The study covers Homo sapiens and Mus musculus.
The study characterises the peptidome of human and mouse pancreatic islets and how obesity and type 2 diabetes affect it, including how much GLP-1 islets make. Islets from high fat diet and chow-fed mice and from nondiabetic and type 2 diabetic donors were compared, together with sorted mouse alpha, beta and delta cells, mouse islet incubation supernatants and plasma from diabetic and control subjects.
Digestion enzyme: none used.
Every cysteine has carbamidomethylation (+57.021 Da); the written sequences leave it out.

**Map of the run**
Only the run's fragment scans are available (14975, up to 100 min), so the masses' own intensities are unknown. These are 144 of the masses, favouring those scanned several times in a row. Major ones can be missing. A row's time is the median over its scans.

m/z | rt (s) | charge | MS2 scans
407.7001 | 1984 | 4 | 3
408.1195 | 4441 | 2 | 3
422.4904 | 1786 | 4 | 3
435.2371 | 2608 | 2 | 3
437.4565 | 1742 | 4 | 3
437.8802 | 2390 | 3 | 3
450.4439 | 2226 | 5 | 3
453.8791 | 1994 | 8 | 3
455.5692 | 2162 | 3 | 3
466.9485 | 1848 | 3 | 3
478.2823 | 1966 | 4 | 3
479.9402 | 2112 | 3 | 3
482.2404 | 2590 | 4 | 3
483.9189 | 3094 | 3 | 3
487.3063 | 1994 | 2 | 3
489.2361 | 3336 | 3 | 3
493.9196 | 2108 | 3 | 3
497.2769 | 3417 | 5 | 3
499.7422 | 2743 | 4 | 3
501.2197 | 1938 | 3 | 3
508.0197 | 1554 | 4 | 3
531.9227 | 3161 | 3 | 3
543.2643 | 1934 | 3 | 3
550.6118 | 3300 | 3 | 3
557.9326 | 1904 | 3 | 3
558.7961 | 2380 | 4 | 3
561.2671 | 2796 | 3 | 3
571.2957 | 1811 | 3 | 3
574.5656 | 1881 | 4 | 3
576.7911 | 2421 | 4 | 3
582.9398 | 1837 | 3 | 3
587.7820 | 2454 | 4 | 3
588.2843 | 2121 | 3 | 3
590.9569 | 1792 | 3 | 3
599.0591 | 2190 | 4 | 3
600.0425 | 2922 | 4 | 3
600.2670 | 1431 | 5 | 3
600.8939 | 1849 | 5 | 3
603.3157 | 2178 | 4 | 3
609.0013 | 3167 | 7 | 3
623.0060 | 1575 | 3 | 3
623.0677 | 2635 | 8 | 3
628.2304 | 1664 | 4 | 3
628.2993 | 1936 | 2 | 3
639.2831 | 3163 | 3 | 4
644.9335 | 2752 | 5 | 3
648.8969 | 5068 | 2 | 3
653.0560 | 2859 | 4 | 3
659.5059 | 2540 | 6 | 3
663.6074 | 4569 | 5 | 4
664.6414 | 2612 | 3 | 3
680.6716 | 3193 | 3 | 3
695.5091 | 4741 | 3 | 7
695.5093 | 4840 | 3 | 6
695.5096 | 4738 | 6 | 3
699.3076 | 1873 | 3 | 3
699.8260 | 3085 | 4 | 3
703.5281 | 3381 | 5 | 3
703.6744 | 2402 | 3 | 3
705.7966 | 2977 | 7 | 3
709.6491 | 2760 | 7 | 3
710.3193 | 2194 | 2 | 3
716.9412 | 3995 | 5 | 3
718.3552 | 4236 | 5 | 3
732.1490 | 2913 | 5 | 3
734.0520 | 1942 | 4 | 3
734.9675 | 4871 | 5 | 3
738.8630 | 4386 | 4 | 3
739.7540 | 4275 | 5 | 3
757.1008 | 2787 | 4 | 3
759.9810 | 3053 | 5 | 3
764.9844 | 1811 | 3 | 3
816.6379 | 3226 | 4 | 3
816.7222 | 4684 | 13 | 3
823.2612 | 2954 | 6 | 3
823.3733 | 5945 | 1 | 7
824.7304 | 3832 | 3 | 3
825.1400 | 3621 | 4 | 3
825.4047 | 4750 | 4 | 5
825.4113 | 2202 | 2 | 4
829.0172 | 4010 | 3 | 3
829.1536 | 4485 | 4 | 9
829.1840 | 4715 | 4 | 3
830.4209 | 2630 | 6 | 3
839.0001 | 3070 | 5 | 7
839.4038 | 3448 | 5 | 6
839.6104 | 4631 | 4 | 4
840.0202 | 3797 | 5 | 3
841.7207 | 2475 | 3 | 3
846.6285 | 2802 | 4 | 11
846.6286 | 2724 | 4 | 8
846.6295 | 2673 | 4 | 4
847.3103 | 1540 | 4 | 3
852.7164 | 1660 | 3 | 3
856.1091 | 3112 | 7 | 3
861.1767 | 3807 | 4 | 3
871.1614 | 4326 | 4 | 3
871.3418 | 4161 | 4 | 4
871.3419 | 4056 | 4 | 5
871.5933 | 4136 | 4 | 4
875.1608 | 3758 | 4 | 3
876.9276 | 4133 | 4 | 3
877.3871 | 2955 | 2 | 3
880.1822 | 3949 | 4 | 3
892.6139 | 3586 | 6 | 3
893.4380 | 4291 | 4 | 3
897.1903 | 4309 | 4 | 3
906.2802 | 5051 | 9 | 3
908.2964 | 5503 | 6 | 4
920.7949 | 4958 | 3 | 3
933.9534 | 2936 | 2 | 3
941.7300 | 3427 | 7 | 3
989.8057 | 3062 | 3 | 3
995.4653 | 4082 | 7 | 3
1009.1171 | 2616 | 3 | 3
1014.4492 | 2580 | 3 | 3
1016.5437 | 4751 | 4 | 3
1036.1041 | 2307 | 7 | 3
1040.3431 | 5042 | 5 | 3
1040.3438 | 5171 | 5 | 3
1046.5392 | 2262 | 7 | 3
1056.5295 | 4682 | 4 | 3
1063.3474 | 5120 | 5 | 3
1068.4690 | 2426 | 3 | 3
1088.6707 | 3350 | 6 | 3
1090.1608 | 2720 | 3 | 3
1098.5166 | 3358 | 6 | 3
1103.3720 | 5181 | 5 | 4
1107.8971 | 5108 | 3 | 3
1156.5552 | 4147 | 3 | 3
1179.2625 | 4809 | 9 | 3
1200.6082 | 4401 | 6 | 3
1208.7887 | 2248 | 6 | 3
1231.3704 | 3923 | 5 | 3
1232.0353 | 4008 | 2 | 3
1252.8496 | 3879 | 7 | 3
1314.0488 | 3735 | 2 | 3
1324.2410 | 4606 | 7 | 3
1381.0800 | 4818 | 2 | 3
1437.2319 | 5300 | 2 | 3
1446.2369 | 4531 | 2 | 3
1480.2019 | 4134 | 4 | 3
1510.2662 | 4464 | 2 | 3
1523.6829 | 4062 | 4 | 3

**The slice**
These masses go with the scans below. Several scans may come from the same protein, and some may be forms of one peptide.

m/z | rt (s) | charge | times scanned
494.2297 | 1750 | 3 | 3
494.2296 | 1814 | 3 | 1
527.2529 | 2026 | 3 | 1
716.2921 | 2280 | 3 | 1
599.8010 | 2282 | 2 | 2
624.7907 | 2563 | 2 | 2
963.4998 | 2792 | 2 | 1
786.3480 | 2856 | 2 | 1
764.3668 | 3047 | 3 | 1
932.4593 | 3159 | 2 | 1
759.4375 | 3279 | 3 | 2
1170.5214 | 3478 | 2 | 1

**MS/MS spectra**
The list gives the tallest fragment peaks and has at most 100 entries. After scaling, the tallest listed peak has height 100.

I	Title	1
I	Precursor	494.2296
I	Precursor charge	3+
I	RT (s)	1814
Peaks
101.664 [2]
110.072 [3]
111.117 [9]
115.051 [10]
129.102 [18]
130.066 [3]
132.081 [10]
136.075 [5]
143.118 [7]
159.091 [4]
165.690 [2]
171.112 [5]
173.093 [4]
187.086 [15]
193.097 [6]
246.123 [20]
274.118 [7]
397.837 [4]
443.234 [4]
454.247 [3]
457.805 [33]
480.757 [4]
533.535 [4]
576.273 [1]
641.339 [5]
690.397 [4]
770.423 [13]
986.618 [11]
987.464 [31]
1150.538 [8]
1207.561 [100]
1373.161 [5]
Best candidate: SWGYGCAQKNRPG - 99%
Source protein: Trypsin-2 (PRSS2, P07478, Homo sapiens)
Matched peaks: 136.075 -> immonium Y, 159.091 -> immonium W, 173.093 -> y(2), 246.123 -> a(2), 274.118 -> b(2), 443.234 -> y(4), 770.423 -> y(7), 987.464 -> y(9), 1150.538 -> y(10), 1207.561 -> y(11)

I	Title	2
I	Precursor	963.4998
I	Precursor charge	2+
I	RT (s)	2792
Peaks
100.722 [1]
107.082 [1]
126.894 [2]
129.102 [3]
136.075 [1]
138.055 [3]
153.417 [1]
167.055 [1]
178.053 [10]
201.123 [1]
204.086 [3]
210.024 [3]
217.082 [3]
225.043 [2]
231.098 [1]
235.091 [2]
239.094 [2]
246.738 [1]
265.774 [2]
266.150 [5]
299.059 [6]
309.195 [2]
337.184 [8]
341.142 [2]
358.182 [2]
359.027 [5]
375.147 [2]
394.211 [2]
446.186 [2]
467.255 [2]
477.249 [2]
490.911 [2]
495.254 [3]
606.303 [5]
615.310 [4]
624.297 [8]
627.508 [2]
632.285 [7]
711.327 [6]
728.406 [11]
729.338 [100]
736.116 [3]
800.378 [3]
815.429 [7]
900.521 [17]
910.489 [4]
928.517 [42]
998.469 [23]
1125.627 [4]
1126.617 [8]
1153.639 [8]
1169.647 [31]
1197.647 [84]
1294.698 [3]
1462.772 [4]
Best candidate: NSRVSAISLPTAPPAAGTES - 90%
Source protein: Trypsin-2 (PRSS2, P07478, Homo sapiens)
Matched peaks: 201.123 -> int IS, 217.082 -> y(2)-H2O, 231.098 -> int TE, 235.091 -> y(2), 266.150 -> int APP, 337.184 -> int APPA, 358.182 -> b(3), 375.147 -> y(4)-H2O, 446.186 -> y(5)-H2O, 495.254 -> int PPAAGT, 615.310 -> b(6), 632.285 -> y(7), 711.327 -> y(8)-H2O, 728.406 -> b(7), 729.338 -> y(8), 800.378 -> y(9), 815.429 -> b(8), 900.521 -> a(9), 910.489 -> b(9)-H2O, 928.517 -> b(9), 998.469 -> y(11), 1126.617 -> b(11), 1197.647 -> b(12), 1294.698 -> b(13), 1462.772 -> b(15)

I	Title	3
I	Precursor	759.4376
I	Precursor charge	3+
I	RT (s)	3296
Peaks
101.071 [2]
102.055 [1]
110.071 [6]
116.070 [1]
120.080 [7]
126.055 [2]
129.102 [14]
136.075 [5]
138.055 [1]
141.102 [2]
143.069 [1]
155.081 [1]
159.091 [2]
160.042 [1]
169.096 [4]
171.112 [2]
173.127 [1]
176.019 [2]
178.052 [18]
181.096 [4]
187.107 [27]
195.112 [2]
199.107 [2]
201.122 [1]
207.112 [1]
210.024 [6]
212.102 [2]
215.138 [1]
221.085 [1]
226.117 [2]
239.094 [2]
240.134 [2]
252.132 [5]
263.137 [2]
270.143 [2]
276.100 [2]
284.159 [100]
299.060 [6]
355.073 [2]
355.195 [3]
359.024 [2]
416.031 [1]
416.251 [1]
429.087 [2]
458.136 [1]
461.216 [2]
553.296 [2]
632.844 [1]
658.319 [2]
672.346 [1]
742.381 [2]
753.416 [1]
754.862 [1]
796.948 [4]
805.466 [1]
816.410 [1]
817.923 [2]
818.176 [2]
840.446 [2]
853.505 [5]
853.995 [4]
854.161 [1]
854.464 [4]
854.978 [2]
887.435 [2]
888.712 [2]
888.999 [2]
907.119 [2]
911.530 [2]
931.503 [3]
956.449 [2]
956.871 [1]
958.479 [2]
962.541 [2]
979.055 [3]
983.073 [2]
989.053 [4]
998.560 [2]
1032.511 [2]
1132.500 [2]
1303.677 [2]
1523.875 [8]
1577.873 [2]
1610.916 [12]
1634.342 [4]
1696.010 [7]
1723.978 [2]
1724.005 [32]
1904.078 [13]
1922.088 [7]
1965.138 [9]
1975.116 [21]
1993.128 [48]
Best candidate: KLSSPAVINSRVSAISLPTAPPA - 90%
Source protein: Trypsin-2 (PRSS2, P07478, Homo sapiens)
Matched peaks: 169.096 -> y(2)-H2O, 171.112 -> int AV, 173.127 -> int LS-CO, 181.096 -> int PT-H2O, 187.107 -> y(2), 195.112 -> int PP, 199.107 -> int PT, 201.122 -> int LS, 252.132 -> int PTA-H2O, 270.143 -> int PTA, 284.159 -> y(3), 355.195 -> y(4), 416.251 -> b(4), 553.296 -> y(6), 753.416 -> y(8), 796.948 -> b(16)-H2O^2, 853.505 -> b(17)-H2O^2, 853.995 -> b(17)-NH3^2, 1523.875 -> b(15), 1610.916 -> b(16), 1696.010 -> a(17), 1724.005 -> b(17), 1904.078 -> b(19)-H2O, 1922.088 -> b(19), 1965.138 -> a(20), 1975.116 -> b(20)-H2O, 1993.128 -> b(20)

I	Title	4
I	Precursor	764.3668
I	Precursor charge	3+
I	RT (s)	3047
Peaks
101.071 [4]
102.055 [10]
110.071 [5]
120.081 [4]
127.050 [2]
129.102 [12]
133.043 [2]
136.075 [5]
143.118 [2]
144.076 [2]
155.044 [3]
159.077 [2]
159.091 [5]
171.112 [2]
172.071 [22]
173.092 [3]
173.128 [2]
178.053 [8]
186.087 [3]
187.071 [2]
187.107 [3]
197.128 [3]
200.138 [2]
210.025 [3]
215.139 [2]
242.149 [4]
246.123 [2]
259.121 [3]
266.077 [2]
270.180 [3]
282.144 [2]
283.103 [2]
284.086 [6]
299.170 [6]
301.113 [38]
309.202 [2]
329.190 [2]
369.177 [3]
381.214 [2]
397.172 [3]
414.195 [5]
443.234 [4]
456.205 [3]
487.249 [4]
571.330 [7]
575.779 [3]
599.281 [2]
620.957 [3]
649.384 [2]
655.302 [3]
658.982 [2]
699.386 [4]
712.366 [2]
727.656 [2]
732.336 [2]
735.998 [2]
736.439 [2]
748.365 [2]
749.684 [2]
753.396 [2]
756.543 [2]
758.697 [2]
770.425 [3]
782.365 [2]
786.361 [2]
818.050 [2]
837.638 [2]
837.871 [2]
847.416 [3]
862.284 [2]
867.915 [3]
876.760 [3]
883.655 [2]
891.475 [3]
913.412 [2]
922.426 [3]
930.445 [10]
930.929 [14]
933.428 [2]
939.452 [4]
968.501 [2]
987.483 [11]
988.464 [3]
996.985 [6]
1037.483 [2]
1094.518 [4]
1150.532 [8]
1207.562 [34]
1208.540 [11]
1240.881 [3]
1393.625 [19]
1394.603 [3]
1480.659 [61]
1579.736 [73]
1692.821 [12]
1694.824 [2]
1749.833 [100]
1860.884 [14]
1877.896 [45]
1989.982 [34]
Compared with scan 1, the neutral mass is about 810.41 Da heavier. Recurring here: that scan's y(2), y(4), y(7), y(9), y(10) and y(11).
Best candidate: NGELQGIVSWGYGCAQKNRPG - 90%
Source protein: Trypsin-2 (PRSS2, P07478, Homo sapiens)
Matched peaks: 101.071 -> immonium Q, 102.055 -> immonium E, 133.043 -> immonium C(cam), 136.075 -> immonium Y, 143.118 -> int GI-CO, 144.076 -> a(2), 155.044 -> b(2)-NH3, 159.077 -> int GE-CO, 159.091 -> immonium W, 171.112 -> int GI, 172.071 -> b(2), 173.092 -> y(2), 186.087 -> int QG, 187.071 -> int GE, 187.107 -> int VS, 242.149 -> int LQ, 270.180 -> int GIV, 283.103 -> b(3)-H2O, 284.086 -> b(3)-NH3, 299.170 -> int LQG, 301.113 -> b(3), 329.190 -> y(3), 397.172 -> b(4)-NH3, 414.195 -> b(4), 443.234 -> y(4), 571.330 -> y(5), 575.779 -> y(10)^2, 599.281 -> b(6), 699.386 -> y(6), 712.366 -> b(7), 732.336 -> y(13)-NH3^2, 753.396 -> y(7)-NH3, 758.697 -> parent-NH3^3, 770.425 -> y(7), 930.445 -> y(8), 930.929 -> y(17)-NH3^2, 939.452 -> y(17)^2, 987.483 -> y(9), 1150.532 -> y(10), 1207.562 -> y(11), 1393.625 -> y(12), 1480.659 -> y(13), 1579.736 -> y(14), 1692.821 -> y(15), 1749.833 -> y(16), 1860.884 -> y(17)-NH3, 1877.896 -> y(17)

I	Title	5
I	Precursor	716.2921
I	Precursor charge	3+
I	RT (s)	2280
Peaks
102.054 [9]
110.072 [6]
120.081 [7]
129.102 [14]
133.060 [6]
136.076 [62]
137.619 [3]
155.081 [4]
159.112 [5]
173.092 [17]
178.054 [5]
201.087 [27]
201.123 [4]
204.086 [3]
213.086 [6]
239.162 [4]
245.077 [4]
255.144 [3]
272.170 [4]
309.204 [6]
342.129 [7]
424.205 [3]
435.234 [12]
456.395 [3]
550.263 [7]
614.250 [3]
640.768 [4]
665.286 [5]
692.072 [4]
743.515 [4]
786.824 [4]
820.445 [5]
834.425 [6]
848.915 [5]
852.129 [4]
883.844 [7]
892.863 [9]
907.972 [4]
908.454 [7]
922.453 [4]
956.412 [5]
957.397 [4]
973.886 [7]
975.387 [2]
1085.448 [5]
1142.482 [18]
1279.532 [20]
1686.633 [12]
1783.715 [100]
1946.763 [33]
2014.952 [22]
Best candidate: AEYPDEYHGEYQDDYPR - 99%
Source protein: Calponin-3 (CNN3, Q15417, Homo sapiens)
Matched peaks: 102.054 -> immonium E, 110.072 -> immonium H, 136.076 -> immonium Y, 173.092 -> a(2), 201.087 -> b(2), 213.086 -> int PD, 245.077 -> int DE, 255.144 -> y(2)-NH3, 272.170 -> y(2), 342.129 -> int PDE, 435.234 -> y(3), 550.263 -> y(4), 665.286 -> y(5), 883.844 -> y(14)-NH3^2, 956.412 -> y(7), 973.886 -> y(15)^2, 1085.448 -> y(8), 1142.482 -> y(9), 1279.532 -> y(10), 1686.633 -> y(13), 1783.715 -> y(14), 1946.763 -> y(15)

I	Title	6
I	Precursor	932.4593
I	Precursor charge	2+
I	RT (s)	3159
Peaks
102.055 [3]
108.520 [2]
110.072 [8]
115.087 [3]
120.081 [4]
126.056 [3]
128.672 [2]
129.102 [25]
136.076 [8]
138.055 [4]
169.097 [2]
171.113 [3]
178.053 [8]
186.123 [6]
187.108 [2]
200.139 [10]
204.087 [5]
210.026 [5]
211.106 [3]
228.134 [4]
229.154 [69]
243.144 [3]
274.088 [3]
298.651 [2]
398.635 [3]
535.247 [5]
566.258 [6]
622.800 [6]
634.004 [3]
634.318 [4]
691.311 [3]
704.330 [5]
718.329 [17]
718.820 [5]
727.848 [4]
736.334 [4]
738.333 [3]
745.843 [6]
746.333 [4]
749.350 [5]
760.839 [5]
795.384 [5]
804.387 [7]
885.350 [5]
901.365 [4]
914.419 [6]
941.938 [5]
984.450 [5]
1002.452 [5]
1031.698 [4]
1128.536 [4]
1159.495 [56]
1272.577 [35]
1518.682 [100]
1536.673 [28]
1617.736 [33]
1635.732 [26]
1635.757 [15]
Best candidate: [Acetyl]-SGGKYVDSEGHLYTVPI - 98%
Source protein: Caveolin-1 (CAV1, Q03135, Homo sapiens)
Matched peaks: 102.055 -> a(1), 110.072 -> immonium H, 136.076 -> immonium Y, 186.123 -> int GK, 229.154 -> y(2), 243.144 -> int GGK, 535.247 -> b(5), 634.318 -> b(6), 718.329 -> b(13)^2, 749.350 -> b(7), 1159.495 -> b(11), 1272.577 -> b(12), 1518.682 -> b(14)-H2O, 1536.673 -> b(14), 1617.736 -> b(15)-H2O, 1635.757 -> b(15)

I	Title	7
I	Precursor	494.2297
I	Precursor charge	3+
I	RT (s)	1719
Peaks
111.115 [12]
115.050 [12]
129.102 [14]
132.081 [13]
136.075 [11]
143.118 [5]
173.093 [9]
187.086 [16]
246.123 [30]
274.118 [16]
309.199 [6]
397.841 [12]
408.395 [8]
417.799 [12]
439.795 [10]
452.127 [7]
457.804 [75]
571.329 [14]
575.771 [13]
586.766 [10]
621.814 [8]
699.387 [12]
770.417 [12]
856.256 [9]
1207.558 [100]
The same precursor as scan 1, but 2 min earlier. Shared peaks include scan 1's b(2), y(2), y(7) and y(11).
Best candidate: SWGYGCAQKNRPG - 99%
Source protein: Trypsin-2 (PRSS2, P07478, Homo sapiens)
Matched peaks: 136.075 -> immonium Y, 173.093 -> y(2), 246.123 -> a(2), 274.118 -> b(2), 571.329 -> y(5), 575.771 -> y(10)^2, 699.387 -> y(6), 770.417 -> y(7), 1207.558 -> y(11)

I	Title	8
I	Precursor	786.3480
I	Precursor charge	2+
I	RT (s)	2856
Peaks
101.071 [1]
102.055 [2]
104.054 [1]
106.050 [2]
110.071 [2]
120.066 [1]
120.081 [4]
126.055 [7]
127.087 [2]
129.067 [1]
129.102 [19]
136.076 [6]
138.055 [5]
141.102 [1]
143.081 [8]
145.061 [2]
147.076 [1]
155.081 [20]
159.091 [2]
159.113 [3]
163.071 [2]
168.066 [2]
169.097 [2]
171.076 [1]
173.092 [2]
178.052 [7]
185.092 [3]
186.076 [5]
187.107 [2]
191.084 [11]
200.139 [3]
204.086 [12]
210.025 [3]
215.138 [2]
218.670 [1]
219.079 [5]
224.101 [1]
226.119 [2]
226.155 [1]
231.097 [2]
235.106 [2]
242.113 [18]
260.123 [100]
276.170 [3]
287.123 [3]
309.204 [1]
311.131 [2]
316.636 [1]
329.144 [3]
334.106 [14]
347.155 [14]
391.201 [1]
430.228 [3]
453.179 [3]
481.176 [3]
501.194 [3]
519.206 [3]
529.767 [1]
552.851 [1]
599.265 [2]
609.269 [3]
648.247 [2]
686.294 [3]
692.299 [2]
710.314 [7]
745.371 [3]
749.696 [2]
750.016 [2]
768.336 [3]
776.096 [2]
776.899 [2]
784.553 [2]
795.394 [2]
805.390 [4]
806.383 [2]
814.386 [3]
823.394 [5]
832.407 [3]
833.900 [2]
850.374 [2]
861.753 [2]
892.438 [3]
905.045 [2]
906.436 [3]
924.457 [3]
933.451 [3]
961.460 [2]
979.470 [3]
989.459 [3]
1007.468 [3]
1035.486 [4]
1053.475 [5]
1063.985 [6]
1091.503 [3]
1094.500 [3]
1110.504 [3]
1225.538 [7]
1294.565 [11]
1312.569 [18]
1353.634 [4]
Best candidate: SMDFKTLTEGDSPGS - 99%
Source protein: Transmembrane ascorbate-dependent reductase CYB561 (CYB561, P49447, Homo sapiens)
Matched peaks: 102.055 -> immonium E, 104.054 -> immonium M, 106.050 -> y(1), 120.081 -> immonium F, 127.087 -> int PG-CO, 145.061 -> y(2)-H2O, 155.081 -> int PG, 163.071 -> y(2), 185.092 -> int SP, 191.084 -> a(2), 215.138 -> int TL, 219.079 -> b(2), 231.097 -> int TE, 242.113 -> y(3)-H2O, 260.123 -> y(3), 276.170 -> int FK, 329.144 -> y(4)-H2O, 334.106 -> b(3), 347.155 -> y(4), 453.179 -> a(4), 481.176 -> b(4), 501.194 -> y(6)-H2O, 519.206 -> y(6), 609.269 -> b(5), 648.247 -> y(7), 692.299 -> b(6)-H2O, 710.314 -> b(6), 805.390 -> b(7)-H2O, 806.383 -> b(7)-NH3, 823.394 -> b(7), 906.436 -> b(8)-H2O, 924.457 -> b(8), 1035.486 -> b(9)-H2O, 1053.475 -> b(9), 1091.503 -> y(11), 1110.504 -> b(10), 1225.538 -> b(11), 1294.565 -> b(12)-H2O, 1312.569 -> b(12), 1353.634 -> y(13)

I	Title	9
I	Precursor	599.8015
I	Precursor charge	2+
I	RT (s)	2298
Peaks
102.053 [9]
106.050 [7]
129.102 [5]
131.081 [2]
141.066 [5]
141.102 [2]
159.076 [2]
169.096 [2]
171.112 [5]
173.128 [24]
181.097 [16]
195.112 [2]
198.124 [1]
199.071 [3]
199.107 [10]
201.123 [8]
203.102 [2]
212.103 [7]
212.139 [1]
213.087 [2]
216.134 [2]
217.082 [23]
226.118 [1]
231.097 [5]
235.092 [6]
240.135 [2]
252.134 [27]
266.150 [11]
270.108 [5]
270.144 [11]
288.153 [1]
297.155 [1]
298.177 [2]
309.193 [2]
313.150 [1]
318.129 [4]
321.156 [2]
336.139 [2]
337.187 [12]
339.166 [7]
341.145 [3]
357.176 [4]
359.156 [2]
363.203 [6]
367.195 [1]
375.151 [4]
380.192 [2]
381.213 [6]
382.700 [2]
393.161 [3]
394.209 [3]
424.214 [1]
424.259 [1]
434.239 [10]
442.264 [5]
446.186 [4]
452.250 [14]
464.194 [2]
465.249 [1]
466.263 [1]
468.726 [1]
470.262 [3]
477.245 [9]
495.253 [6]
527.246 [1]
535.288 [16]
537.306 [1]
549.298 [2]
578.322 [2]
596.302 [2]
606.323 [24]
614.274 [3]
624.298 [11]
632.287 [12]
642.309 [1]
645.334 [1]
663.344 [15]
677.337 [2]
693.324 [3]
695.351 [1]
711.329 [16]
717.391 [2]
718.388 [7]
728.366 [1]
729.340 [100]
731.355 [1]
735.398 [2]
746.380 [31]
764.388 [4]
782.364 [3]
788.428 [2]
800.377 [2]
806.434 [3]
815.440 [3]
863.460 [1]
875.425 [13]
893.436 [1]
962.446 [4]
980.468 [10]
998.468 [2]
Against scan 2, this peptide measures about 727.40 Da lighter. Shared peaks include scan 2's y(2), y(7), y(8), y(9) and y(11). Moved by the same mass: that scan's b(9) to 201.123 (b(2) here), b(12) to 470.262 (b(5) here).
Best candidate: SLPTAPPAAGTES - 99%
Source protein: Trypsin-2 (PRSS2, P07478, Homo sapiens)
Matched peaks: 106.050 -> y(1), 131.081 -> int GT-CO, 141.066 -> int GT-H2O, 141.102 -> int AP-CO, 159.076 -> int GT, 169.096 -> int AP, 171.112 -> int PT-CO, 173.128 -> a(2), 181.097 -> int PT-H2O, 195.112 -> int PP, 199.107 -> int PT, 201.123 -> b(2), 203.102 -> int TE-CO, 213.087 -> int TE-H2O, 217.082 -> y(2)-H2O, 231.097 -> int TE, 235.092 -> y(2), 240.135 -> int PAA, 252.134 -> int PTA-H2O, 266.150 -> int APP, 270.144 -> int PTA, 297.155 -> int PAAG, 298.177 -> b(3), 318.129 -> y(3)-H2O, 336.139 -> y(3), 337.187 -> int APPA, 359.156 -> int AGTE, 367.195 -> int PTAP, 375.151 -> y(4)-H2O, 381.213 -> b(4)-H2O, 393.161 -> y(4), 394.209 -> int PPAAG, 442.264 -> a(5), 446.186 -> y(5)-H2O, 452.250 -> b(5)-H2O, 464.194 -> y(5), 470.262 -> b(5), 495.253 -> int PPAAGT, 527.246 -> int PAAGTE, 535.288 -> int PTAPPA, 549.298 -> b(6)-H2O, 614.274 -> y(7)-H2O, 632.287 -> y(7), 711.329 -> y(8)-H2O, 717.391 -> b(8)-H2O, 729.340 -> y(8), 735.398 -> b(8), 782.364 -> y(9)-H2O, 788.428 -> b(9)-H2O, 800.377 -> y(9), 806.434 -> b(9), 863.460 -> b(10), 980.468 -> y(11)-H2O, 998.468 -> y(11)

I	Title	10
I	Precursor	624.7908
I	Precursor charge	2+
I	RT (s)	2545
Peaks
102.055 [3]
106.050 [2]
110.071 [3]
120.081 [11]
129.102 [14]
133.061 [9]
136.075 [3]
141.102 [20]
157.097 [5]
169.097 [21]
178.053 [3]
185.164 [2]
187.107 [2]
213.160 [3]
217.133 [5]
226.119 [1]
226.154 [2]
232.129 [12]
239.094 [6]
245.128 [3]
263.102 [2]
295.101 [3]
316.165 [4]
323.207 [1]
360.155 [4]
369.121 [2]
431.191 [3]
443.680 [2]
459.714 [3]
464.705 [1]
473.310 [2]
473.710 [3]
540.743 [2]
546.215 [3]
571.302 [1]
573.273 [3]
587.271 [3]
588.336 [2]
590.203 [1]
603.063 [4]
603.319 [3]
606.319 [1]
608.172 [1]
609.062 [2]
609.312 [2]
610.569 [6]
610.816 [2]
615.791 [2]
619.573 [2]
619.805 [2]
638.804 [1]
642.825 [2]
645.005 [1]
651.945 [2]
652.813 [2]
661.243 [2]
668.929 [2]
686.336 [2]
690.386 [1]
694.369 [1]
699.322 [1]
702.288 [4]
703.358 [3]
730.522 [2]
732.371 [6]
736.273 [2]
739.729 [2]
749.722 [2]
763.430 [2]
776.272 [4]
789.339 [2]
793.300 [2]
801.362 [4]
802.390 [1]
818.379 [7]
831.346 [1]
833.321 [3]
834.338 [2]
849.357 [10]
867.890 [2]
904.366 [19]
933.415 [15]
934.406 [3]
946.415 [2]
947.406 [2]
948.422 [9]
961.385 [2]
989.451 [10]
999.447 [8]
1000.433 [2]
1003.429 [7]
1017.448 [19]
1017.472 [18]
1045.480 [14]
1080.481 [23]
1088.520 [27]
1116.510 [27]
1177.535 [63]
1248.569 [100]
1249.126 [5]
Best candidate: APFDDDDKIVGG - 99%
Source protein: Trypsin-2 (PRSS2, P07478, Homo sapiens) (or a close relative)
Matched peaks: 120.081 -> immonium F, 129.102 -> int VG-CO, 133.061 -> y(2), 141.102 -> a(2), 157.097 -> int VG, 169.097 -> b(2), 185.164 -> int IV-CO, 213.160 -> int IV, 217.133 -> int PF-CO, 232.129 -> y(3), 245.128 -> int PF, 263.102 -> int FD, 316.165 -> b(3), 360.155 -> int PFD, 431.191 -> b(4), 443.680 -> b(8)-H2O^2, 473.310 -> y(5), 540.743 -> y(10)^2, 546.215 -> b(5), 571.302 -> y(6)-NH3, 587.271 -> b(11)^2, 588.336 -> y(6), 590.203 -> int PFDDD, 615.791 -> parent-H2O^2, 661.243 -> b(6), 686.336 -> y(7)-NH3, 703.358 -> y(7), 776.272 -> b(7), 801.362 -> y(8)-NH3, 818.379 -> y(8), 904.366 -> b(8), 933.415 -> y(9), 989.451 -> a(9), 999.447 -> b(9)-H2O, 1000.433 -> b(9)-NH3, 1017.448 -> b(9), 1080.481 -> y(10), 1088.520 -> a(10), 1116.510 -> b(10), 1177.535 -> y(11), 1248.569 -> parent

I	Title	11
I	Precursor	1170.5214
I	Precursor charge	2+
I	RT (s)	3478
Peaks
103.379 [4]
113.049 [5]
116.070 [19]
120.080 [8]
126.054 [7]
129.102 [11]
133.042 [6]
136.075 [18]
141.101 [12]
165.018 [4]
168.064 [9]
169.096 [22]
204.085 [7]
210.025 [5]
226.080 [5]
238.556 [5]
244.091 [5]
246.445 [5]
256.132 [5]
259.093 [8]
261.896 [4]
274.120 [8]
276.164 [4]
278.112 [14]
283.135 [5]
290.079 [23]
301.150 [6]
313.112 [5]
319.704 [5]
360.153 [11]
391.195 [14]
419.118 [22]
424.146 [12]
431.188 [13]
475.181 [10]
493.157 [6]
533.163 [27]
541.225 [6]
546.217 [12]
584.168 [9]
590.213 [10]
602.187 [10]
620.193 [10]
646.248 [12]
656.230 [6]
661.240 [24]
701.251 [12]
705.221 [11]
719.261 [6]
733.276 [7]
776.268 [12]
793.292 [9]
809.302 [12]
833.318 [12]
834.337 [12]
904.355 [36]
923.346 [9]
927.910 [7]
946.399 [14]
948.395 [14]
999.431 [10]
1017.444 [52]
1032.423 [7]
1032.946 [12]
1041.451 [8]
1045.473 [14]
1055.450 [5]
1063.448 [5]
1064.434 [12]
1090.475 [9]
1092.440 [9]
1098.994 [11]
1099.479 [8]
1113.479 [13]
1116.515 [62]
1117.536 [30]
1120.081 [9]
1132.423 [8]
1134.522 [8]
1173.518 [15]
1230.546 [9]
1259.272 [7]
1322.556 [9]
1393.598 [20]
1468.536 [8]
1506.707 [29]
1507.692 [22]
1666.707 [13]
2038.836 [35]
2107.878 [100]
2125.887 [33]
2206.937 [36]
Relative to scan 10, the neutral mass is about 1091.46 Da heavier. Shared peaks include scan 10's b(2), b(4), b(5), b(6), b(7), b(8), b(9) and b(10).
Best candidate: APFDDDDKIVGGYICEENSVP - 99%
Source protein: Trypsin-2 (PRSS2, P07478, Homo sapiens)
Matched peaks: 116.070 -> y(1), 120.080 -> immonium F, 133.042 -> immonium C(cam), 136.075 -> immonium Y, 141.101 -> a(2), 169.096 -> b(2), 226.080 -> int EN-H2O, 244.091 -> int EN, 259.093 -> int EE, 274.120 -> int IC, 278.112 -> int GGY, 290.079 -> int CE, 301.150 -> int NSV, 360.153 -> int PFD, 391.195 -> int GGYI, 419.118 -> int CEE, 431.188 -> b(4), 475.181 -> int PFDD, 493.157 -> int FDDD, 533.163 -> int CEEN, 546.217 -> b(5), 661.240 -> b(6), 776.268 -> b(7), 834.337 -> y(7), 904.355 -> b(8), 946.399 -> y(17)-H2O^2, 999.431 -> b(9)-H2O, 1017.444 -> b(9), 1063.448 -> b(19)^2, 1092.440 -> y(9)-H2O, 1099.479 -> b(10)-NH3, 1116.515 -> b(10), 1173.518 -> b(11), 1230.546 -> b(12), 1393.598 -> b(13), 1506.707 -> b(14), 1666.707 -> b(15), 2038.836 -> b(18), 2107.878 -> b(19)-H2O, 2125.887 -> b(19), 2206.937 -> b(20)-H2O

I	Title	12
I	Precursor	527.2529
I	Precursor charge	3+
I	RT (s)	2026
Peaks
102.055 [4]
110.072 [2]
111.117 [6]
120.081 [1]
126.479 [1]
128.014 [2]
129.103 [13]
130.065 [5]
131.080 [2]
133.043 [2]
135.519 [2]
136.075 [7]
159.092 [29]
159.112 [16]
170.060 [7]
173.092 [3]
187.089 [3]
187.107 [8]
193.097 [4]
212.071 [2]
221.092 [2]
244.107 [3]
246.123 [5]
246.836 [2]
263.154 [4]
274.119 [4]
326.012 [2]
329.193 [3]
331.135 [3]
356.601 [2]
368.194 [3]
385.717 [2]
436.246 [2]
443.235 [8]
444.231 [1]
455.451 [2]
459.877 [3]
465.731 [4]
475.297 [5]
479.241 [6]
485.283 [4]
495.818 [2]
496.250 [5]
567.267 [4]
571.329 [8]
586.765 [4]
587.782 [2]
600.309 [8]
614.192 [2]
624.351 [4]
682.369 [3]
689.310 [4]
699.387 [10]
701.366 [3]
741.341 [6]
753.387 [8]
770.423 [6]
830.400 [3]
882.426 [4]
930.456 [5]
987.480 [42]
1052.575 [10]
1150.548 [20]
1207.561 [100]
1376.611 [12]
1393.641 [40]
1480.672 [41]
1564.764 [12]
Relative to scan 7, the neutral mass is about 99.07 Da heavier. Shared peaks include scan 7's y(2), y(5), y(6), y(7) and y(11).
Best candidate: VSWGYGCAQKNRPG - 99%
Source protein: Trypsin-2 (PRSS2, P07478, Homo sapiens)
Matched peaks: 133.043 -> immonium C(cam), 136.075 -> immonium Y, 159.092 -> immonium W, 159.112 -> a(2), 173.092 -> y(2), 187.107 -> b(2), 193.097 -> int GY-CO, 221.092 -> int GY, 244.107 -> int WG, 246.123 -> int SW-CO, 274.119 -> int SW, 329.193 -> y(3), 385.717 -> y(7)^2, 443.235 -> y(4), 465.731 -> y(8)^2, 571.329 -> y(5), 682.369 -> y(6)-NH3, 699.387 -> y(6), 770.423 -> y(7), 930.456 -> y(8), 987.480 -> y(9), 1150.548 -> y(10), 1207.561 -> y(11), 1376.611 -> y(12)-NH3, 1393.641 -> y(12), 1480.672 -> y(13)

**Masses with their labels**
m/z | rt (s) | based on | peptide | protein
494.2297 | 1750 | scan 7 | SWGYGCAQKNRPG | PRSS2
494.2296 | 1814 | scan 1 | SWGYGCAQKNRPG | PRSS2
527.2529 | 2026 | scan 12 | VSWGYGCAQKNRPG | PRSS2
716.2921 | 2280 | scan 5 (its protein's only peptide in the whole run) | AEYPDEYHGEYQDDYPR | CNN3 (rests on one peptide)
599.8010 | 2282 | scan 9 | SLPTAPPAAGTES | PRSS2
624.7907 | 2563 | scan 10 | APFDDDDKIVGG | PRSS2 (or a close relative)
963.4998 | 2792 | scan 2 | NSRVSAISLPTAPPAAGTES | PRSS2
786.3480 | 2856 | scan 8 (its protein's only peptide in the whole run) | SMDFKTLTEGDSPGS | CYB561 (rests on one peptide)
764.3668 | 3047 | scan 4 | NGELQGIVSWGYGCAQKNRPG | PRSS2
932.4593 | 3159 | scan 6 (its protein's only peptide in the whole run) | [Acetyl]-SGGKYVDSEGHLYTVPI | CAV1 (rests on one peptide)
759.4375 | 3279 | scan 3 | KLSSPAVINSRVSAISLPTAPPA | PRSS2
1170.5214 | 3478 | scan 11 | APFDDDDKIVGGYICEENSVP | PRSS2

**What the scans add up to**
- Scans 1, 2, 3, 4, 7, 9, 10, 11 and 12: 8 peptides of Trypsin-2 (PRSS2, P07478, Homo sapiens). These scans cover residues 16-36, 112-139 and 207-227 of its 247 residues. 1 of the peptides could also come from a close relative.